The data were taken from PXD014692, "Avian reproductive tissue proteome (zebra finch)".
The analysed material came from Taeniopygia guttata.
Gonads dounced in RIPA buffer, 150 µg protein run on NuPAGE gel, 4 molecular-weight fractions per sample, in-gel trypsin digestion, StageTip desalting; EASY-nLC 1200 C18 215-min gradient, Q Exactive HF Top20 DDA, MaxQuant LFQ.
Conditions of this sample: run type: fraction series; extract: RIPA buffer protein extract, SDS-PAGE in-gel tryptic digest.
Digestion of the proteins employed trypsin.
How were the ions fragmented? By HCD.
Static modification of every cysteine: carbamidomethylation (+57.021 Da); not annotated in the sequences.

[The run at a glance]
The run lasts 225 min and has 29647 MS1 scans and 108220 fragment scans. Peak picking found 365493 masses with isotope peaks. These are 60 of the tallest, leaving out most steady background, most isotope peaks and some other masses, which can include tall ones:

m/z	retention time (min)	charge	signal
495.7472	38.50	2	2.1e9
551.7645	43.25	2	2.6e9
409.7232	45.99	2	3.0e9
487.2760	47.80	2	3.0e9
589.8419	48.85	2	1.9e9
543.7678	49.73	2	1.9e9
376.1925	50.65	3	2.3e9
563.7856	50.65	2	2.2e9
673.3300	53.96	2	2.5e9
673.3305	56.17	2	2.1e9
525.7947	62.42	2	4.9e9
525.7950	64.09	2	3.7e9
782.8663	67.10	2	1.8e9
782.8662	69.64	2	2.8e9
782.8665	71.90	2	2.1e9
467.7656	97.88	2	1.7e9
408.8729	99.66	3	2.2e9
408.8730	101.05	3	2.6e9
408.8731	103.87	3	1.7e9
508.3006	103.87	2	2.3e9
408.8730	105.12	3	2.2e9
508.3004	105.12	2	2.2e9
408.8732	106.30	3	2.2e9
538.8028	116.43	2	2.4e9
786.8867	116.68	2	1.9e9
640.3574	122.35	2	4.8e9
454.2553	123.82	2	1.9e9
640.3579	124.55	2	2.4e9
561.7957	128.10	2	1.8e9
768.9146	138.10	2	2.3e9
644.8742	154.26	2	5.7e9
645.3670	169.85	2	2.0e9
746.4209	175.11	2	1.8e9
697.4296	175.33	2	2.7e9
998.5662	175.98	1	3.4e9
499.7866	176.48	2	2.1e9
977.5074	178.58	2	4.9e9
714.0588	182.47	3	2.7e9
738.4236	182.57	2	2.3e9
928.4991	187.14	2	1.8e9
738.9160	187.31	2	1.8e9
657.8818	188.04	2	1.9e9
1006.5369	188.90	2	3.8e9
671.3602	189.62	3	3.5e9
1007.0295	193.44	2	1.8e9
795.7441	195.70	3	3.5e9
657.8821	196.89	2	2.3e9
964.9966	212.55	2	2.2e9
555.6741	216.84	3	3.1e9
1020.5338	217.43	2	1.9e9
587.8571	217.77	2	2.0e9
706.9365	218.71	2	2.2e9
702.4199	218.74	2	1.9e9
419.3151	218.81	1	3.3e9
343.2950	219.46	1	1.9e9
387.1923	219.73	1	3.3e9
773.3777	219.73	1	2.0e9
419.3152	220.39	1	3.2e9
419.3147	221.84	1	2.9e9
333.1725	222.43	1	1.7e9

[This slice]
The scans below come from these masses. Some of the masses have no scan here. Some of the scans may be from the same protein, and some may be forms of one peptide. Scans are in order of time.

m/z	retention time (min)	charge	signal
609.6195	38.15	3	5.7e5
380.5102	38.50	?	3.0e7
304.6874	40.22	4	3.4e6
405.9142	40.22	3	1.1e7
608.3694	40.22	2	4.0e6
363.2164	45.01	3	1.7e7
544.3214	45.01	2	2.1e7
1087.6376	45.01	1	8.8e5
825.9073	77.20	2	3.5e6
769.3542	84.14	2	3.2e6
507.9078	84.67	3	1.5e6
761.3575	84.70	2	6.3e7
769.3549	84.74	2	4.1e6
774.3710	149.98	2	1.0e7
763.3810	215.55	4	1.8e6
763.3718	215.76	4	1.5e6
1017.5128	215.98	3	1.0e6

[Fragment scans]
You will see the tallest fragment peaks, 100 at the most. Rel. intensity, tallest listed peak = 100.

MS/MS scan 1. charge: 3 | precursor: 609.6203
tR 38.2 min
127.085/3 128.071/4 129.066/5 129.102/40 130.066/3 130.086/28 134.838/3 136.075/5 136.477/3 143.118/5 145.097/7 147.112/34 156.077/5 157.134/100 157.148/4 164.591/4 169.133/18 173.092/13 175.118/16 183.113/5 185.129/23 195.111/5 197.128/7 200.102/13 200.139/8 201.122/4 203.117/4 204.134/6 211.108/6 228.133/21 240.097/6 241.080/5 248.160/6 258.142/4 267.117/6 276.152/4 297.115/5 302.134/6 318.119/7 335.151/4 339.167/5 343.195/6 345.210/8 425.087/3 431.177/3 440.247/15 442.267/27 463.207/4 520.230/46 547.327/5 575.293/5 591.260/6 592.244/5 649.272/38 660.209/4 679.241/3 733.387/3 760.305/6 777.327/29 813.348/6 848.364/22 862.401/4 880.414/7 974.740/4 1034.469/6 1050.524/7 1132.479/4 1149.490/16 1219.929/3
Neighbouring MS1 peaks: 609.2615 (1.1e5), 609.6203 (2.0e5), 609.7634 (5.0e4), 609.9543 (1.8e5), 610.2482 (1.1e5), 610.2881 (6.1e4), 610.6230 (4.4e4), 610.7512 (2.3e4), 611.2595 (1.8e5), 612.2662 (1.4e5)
Explained peaks: 175.118 = y1; 335.151 = y2; 463.207 = y3; 520.230 = y4; 649.272 = y5; 777.327 = y6; 848.364 = y7; 1034.469 = y9; 1149.490 = y10; 185.129 = b2; 880.414 = b8; 1050.524 = b10; 318.119 = y2-NH3; 760.305 = y6-NH3; 1132.479 = y10-NH3; 813.348 = y14-NH3++; 862.401 = b8-H2O; 157.134 = a2; 200.102 = int. AQ; 258.142 = int. SVA; 302.134 = int. N(deam)SV
Leading candidate: AIQEVHN(deam)SVAQEGQCR - almost certain, 98%

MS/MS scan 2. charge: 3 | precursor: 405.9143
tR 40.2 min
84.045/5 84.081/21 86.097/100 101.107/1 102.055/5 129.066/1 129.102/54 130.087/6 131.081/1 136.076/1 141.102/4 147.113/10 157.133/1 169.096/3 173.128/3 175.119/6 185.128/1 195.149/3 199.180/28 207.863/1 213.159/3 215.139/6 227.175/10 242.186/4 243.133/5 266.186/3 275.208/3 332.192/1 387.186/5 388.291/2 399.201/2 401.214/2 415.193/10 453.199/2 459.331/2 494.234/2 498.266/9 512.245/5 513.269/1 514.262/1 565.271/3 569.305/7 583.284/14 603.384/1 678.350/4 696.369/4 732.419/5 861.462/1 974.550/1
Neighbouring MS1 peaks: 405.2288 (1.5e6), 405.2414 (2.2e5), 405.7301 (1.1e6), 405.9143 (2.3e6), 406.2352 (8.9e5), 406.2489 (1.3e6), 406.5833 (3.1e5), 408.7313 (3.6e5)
Explained peaks: 147.113 = y1; 275.208 = y2; 388.291 = y3; 459.331 = y4; 603.384 = y6; 732.419 = y7; 861.462 = y8; 974.550 = y9; 242.186 = b2; 129.102 = y1-H2O; 130.087 = y1-NH3; 84.045 = imm. E-H2O; 84.081 = imm. K-NH3; 86.097 = imm. L/I; 101.107 = imm. K; 102.055 = imm. E
Leading candidate: LKLEEGSALKK - almost certain, 99%

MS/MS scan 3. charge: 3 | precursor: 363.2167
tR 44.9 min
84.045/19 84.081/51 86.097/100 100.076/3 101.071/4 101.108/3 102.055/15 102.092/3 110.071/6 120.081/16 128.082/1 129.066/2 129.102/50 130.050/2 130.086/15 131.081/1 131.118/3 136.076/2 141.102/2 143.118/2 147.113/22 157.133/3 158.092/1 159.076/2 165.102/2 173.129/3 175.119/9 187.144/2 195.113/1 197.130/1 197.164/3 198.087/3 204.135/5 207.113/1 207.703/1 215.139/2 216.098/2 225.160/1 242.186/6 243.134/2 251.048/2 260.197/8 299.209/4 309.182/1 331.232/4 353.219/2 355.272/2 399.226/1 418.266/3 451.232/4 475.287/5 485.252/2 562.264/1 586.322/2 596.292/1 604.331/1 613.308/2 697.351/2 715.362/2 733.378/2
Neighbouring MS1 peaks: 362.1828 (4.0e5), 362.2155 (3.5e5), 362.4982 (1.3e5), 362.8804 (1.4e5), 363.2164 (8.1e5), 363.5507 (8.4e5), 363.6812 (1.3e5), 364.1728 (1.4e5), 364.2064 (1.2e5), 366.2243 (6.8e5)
Against scan 2, this peptide measures about 128.09 Da lighter. The peaks in common include scan 2's b2 and y1. Moved by the same mass: that scan's y3 to 260.197 (y2 here), y4 to 331.232 (y3 here), y6 to 475.287 (y5 here), y7 to 604.331 (y6 here), y8 to 733.378 (y7 here).
Explained peaks: 147.113 = y1; 260.197 = y2; 331.232 = y3; 418.266 = y4; 475.287 = y5; 604.331 = y6; 733.378 = y7; 242.186 = b2; 355.272 = b3; 129.102 = y1-H2O; 130.086 = y1-NH3; 586.322 = y6-H2O; 715.362 = y7-H2O; 225.160 = b2-NH3; 131.081 = int. SA-CO; 159.076 = int. SA; 198.087 = int. GSA-H2O; 215.139 = int. LE-CO; 216.098 = int. GSA; 243.134 = int. LE; 84.045 = imm. E-H2O; 84.081 = imm. K-NH3; 86.097 = imm. L/I; 101.108 = imm. K; 102.055 = imm. E
Leading candidate: LKLEEGSALK - almost certain, 99%

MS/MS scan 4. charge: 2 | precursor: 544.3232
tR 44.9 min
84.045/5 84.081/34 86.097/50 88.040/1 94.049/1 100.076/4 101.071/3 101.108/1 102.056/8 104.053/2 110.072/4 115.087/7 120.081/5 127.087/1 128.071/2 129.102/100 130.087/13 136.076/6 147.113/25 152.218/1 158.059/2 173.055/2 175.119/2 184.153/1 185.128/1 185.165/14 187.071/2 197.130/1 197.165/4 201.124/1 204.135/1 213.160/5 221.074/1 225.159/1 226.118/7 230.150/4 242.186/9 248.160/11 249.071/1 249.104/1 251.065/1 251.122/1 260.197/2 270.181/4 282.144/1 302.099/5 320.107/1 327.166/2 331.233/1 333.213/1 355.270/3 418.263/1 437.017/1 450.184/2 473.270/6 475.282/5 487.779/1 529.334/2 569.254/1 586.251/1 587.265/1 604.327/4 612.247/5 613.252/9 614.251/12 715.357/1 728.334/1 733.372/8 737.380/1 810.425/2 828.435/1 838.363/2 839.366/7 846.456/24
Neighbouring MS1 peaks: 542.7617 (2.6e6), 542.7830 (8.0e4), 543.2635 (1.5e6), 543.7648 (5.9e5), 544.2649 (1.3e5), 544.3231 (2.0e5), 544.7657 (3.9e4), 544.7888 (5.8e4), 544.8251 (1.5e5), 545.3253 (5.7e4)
Same neutral mass as scan 3, at another charge and at about the same time. The peaks in common include that scan's b3, y1, y2, y3, y4, y5, y6 and y7.
Explained peaks: 147.113 = y1; 260.197 = y2; 331.233 = y3; 418.263 = y4; 475.282 = y5; 604.327 = y6; 733.372 = y7; 846.456 = y8; 487.779 = y9++; 242.186 = b2; 355.270 = b3; 129.102 = y1-H2O; 130.087 = y1-NH3; 715.357 = y7-H2O; 225.159 = b2-NH3; 84.045 = imm. E-H2O; 84.081 = imm. K-NH3; 86.097 = imm. L/I; 101.108 = imm. K; 102.056 = imm. E
Leading candidate: LKLEEGSALK - almost certain, 99%

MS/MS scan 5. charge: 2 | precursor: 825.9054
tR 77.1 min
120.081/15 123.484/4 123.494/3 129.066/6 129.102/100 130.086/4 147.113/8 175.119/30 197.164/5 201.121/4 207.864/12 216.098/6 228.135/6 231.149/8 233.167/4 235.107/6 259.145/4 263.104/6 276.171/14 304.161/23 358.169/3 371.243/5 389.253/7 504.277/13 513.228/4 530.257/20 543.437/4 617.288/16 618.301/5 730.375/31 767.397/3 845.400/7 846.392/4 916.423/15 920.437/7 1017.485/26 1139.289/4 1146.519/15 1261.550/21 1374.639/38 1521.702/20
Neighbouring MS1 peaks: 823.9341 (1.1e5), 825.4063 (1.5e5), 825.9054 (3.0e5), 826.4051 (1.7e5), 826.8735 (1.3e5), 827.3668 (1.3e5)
Explained peaks: 175.119 = y1; 304.161 = y2; 530.257 = y4; 617.288 = y5; 730.375 = y6; 845.400 = y7; 1017.485 = y9; 1146.519 = y10; 1261.550 = y11; 1374.639 = y12; 1521.702 = y13; 276.171 = b2; 389.253 = b3; 504.277 = b4; 920.437 = b8; 513.228 = y4-NH3; 259.145 = b2-NH3; 371.243 = b3-H2O; 201.121 = int. LS; 120.081 = imm. F
Leading candidate: KFLDETADLSPEER as its M+1 isotope - almost certain, 99%

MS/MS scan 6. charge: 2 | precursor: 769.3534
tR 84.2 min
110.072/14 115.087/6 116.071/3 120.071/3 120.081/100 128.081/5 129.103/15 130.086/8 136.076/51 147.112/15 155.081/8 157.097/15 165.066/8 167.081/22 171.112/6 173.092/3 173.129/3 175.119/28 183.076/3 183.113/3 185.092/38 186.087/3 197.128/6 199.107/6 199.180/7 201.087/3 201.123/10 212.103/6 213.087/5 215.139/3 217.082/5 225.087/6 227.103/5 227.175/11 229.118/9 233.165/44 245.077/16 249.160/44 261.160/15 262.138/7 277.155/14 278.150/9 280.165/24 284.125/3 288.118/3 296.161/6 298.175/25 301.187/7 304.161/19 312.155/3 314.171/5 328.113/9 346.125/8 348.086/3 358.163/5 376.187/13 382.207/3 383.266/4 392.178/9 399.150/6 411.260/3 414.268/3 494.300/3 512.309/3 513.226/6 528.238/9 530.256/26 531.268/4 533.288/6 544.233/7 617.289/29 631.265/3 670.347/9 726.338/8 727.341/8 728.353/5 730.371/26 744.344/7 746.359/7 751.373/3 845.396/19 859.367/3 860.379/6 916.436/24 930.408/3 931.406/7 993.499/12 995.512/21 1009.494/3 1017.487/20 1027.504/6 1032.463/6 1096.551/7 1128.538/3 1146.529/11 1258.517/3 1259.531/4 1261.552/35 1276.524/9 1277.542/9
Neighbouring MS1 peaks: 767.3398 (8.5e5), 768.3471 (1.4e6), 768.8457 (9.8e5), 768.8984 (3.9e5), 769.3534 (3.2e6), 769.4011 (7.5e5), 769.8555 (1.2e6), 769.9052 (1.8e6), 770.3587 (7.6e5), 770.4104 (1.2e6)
Explained peaks: no assignments
Leading candidate: no peptide assigned

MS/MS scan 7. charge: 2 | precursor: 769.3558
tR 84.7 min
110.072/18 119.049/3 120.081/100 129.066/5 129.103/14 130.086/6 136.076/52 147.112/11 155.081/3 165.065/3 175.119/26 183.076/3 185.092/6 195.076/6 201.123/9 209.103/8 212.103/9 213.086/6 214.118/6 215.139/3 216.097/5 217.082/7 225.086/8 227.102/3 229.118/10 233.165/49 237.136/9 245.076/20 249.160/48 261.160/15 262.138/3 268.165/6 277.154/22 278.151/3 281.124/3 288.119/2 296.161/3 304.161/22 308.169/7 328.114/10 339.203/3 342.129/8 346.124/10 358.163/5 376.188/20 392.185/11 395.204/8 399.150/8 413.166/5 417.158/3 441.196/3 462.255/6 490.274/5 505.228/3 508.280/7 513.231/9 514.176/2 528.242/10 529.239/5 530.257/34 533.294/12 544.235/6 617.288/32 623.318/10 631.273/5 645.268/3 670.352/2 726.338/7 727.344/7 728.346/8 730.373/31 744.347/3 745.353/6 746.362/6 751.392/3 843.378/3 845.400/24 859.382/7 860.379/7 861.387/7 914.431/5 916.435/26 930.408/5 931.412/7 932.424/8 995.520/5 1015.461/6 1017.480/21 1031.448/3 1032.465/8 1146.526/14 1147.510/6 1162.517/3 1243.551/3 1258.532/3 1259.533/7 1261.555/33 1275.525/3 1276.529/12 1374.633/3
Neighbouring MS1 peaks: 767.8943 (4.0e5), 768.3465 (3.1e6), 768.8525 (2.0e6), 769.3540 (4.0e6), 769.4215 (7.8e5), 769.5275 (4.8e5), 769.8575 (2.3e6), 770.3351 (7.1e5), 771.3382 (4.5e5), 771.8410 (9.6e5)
Explained peaks: no assignments
Leading candidate: no peptide assigned

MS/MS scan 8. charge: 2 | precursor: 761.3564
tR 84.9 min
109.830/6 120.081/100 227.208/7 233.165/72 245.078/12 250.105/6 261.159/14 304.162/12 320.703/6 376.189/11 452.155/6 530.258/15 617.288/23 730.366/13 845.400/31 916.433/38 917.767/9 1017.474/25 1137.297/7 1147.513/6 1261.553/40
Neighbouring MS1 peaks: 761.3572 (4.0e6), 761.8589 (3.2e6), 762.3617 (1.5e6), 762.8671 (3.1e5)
Explained peaks: 304.162 = y2; 530.258 = y4; 617.288 = y5; 730.366 = y6; 845.400 = y7; 916.433 = y8; 1017.474 = y9; 1261.553 = y11; 261.159 = b2; 376.189 = b3; 233.165 = a2; 245.078 = int. DE; 120.081 = imm. F
Leading candidate: FLDETADLSPEER - almost certain, 99%

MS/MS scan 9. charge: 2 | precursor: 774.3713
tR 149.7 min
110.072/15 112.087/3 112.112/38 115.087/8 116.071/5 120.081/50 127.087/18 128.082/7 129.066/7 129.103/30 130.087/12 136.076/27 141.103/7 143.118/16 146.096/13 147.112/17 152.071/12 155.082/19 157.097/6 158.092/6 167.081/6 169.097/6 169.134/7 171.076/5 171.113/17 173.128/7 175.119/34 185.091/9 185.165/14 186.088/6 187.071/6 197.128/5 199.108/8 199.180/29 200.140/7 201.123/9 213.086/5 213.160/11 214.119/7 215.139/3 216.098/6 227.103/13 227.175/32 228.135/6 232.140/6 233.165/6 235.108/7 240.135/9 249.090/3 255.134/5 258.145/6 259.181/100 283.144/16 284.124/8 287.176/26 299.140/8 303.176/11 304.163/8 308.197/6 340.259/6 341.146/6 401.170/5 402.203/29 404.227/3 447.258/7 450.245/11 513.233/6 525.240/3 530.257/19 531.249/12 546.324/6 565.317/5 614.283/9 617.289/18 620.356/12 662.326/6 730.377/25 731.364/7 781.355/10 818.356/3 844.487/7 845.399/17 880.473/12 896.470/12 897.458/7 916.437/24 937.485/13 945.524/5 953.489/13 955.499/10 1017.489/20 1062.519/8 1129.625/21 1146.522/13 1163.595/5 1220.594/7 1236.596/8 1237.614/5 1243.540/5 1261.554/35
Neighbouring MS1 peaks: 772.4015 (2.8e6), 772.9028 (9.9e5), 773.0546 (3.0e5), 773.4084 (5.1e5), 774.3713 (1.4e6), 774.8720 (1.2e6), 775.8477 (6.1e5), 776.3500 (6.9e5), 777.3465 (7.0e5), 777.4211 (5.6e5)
Compared with scan 8, this peptide measures about 26.03 Da heavier. Shared peaks include that scan's y2, y4, y5, y6, y7, y8, y9 and y11.
Explained peaks: 175.119 = y1; 304.163 = y2; 530.257 = y4; 617.289 = y5; 730.377 = y6; 845.399 = y7; 916.437 = y8; 1017.489 = y9; 1146.522 = y10; 1261.554 = y11; 287.176 = b2; 402.203 = b3; 531.249 = b4; 818.356 = b7; 158.092 = y1-NH3; 1243.540 = y11-H2O; 513.233 = b4-H2O; 614.283 = b5-H2O; 146.096 = a1; 259.181 = a2; 112.087 = imm. R-NH3; 120.081 = imm. F
Leading candidate: (+26)-FLDETADLSPEER - about even, 55%

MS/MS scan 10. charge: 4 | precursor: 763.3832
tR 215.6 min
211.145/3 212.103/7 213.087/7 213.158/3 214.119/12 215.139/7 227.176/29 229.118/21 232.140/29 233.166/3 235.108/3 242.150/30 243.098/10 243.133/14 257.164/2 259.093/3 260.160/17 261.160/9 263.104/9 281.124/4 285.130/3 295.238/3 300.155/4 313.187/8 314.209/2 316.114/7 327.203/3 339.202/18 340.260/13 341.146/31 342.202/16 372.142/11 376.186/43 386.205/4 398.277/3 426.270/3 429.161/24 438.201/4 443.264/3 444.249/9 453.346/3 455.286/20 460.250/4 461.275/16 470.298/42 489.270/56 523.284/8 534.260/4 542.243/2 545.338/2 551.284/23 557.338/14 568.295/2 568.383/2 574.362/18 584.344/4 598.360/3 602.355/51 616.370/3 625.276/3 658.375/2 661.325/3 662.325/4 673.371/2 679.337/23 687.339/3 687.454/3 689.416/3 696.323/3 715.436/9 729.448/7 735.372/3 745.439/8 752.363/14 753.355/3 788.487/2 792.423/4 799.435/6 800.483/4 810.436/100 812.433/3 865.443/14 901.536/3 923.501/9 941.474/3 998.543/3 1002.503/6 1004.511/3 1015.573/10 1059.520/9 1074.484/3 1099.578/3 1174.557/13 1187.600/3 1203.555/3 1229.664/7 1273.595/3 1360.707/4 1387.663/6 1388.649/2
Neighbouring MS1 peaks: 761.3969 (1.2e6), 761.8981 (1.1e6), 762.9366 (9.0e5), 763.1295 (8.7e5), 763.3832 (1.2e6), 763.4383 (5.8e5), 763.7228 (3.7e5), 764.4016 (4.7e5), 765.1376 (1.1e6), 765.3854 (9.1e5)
Explained peaks: 232.140 = y2; 460.250 = y4; 752.363 = y6; 865.443 = y7; 1002.503 = y8; 1059.520 = y9; 1174.557 = y10; 1387.663 = y12; 229.118 = b2
Leading candidate: VEDNSVNFHFILFVNVDGHLYELDGR as its M+2 isotope - more likely than not, 75%; else VEDNSVNFHFILFVN(deam)VDGHLYELDGR as its M+1 isotope - less likely, 5%
Deamidation and a 13C precursor both add about 1 Da.

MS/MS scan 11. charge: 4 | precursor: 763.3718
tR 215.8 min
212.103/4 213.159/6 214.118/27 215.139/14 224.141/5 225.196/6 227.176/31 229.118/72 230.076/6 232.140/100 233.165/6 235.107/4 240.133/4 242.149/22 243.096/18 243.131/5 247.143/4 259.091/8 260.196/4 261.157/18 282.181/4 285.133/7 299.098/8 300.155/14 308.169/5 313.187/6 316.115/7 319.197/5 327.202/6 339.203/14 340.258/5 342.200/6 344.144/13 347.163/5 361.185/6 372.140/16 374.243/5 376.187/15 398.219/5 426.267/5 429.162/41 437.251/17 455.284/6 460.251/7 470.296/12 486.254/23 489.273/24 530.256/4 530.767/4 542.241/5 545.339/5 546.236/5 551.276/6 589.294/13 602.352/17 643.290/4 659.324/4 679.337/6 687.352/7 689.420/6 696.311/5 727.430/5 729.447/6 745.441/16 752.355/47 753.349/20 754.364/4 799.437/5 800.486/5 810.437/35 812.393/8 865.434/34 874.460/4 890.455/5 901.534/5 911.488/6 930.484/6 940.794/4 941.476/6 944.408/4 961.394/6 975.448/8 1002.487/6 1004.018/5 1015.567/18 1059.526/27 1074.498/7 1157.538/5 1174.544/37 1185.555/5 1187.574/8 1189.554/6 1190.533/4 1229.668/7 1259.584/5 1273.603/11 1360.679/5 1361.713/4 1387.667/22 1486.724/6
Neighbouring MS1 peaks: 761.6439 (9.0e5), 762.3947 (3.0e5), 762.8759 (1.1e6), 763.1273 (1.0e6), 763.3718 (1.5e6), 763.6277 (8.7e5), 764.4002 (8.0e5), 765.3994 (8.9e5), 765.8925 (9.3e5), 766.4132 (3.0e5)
Explained peaks: 232.140 = y2; 347.163 = y3; 460.251 = y4; 589.294 = y5; 752.355 = y6; 865.434 = y7; 1002.487 = y8; 1059.526 = y9; 530.256 = y9++; 1174.544 = y10; 1273.603 = y11; 1387.667 = y12; 1486.724 = y13; 930.484 = y16++; 1004.018 = y17++; 229.118 = b2; 344.144 = b3; 1157.538 = y10-NH3; 643.290 = b11-H2O++; 308.169 = int. GHL; 313.187 = int. VNV; 361.185 = int. VNF; 374.243 = int. FIL; 398.219 = int. HFI
Leading candidate: VEDN(deam)SVNFHFILFVNVDGHLYELDGR as its M+1 isotope - about even, 45%; else VEDNSVN(deam)FHFILFVNVDGHLYELDGR as its M+1 isotope - about even, 40%; else VEDNSVNFHFILFVNVDGHLYELDGR as its M+2 isotope - less likely, 5%
Deamidation and a 13C precursor both add about 1 Da.

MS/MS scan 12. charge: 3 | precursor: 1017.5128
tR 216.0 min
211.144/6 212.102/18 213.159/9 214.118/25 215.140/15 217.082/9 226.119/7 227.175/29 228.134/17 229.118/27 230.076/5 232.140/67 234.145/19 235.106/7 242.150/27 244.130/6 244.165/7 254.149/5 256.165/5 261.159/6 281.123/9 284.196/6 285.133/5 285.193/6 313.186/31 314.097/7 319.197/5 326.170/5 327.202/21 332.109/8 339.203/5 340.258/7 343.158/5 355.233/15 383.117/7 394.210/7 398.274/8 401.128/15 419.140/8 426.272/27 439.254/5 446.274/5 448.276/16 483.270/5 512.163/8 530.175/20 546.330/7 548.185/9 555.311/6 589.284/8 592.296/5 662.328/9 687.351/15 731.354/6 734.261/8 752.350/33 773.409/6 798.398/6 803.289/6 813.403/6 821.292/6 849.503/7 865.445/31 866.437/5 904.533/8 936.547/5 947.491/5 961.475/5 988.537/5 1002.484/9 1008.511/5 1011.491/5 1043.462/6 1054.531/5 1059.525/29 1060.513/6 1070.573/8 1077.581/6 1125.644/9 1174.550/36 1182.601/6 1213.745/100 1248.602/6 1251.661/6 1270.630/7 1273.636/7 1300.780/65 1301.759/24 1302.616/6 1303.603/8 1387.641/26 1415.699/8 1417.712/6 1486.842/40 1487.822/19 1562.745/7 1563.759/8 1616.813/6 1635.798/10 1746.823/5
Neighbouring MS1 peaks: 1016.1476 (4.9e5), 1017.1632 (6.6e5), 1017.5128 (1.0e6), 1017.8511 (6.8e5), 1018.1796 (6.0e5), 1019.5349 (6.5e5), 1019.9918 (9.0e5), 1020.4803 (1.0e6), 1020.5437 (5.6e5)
Explained peaks: 232.140 = y2; 589.284 = y5; 752.350 = y6; 865.445 = y7; 1002.484 = y8; 1059.525 = y9; 1174.550 = y10; 1273.636 = y11; 1387.641 = y12; 229.118 = b2; 1302.616 = b11; 1415.699 = b12; 1562.745 = b13; 313.186 = int. VNV; 1563.759 = b13 M+1
Leading candidate: VEDNSVNFHFILFVNVDGHLYELDGR as its M+2 isotope - highly likely, 85%

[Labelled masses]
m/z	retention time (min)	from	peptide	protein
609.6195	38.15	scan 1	AIQEVHN(deam)SVAQEGQCR	UCHL1
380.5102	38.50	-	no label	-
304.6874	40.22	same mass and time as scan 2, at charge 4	LKLEEGSALKK	UCHL1
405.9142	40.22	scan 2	LKLEEGSALKK	UCHL1
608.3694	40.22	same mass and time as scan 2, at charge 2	LKLEEGSALKK	UCHL1
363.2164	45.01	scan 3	LKLEEGSALK	UCHL1
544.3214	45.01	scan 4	LKLEEGSALK	UCHL1
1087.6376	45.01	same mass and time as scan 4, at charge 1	LKLEEGSALK	UCHL1
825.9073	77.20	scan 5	KFLDETADLSPEER as its M+1 isotope	UCHL1
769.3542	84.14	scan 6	no label	-
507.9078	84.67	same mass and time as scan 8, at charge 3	FLDETADLSPEER	UCHL1
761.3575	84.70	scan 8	FLDETADLSPEER	UCHL1
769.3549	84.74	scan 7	no label	-
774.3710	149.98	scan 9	(+26)-FLDETADLSPEER (uncertain)	UCHL1, if the peptide is right
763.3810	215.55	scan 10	VEDNSVNFHFILFVNVDGHLYELDGR as its M+2 isotope (uncertain)	UCHL1, if the peptide is right
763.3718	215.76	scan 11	VEDN(deam)SVNFHFILFVNVDGHLYELDGR as its M+1 isotope (uncertain)	UCHL1
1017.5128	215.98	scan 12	VEDNSVNFHFILFVNVDGHLYELDGR as its M+2 isotope	UCHL1

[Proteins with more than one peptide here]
- Scans 1, 2, 3, 4, 5, 8, 11 and 12: 6 peptides of Ubiquitin carboxyl-terminal hydrolase (UCHL1, H0ZEB5). These scans cover residues 235-258 and 267-308 of its 353 residues. Scans 9 and 10 may belong here too.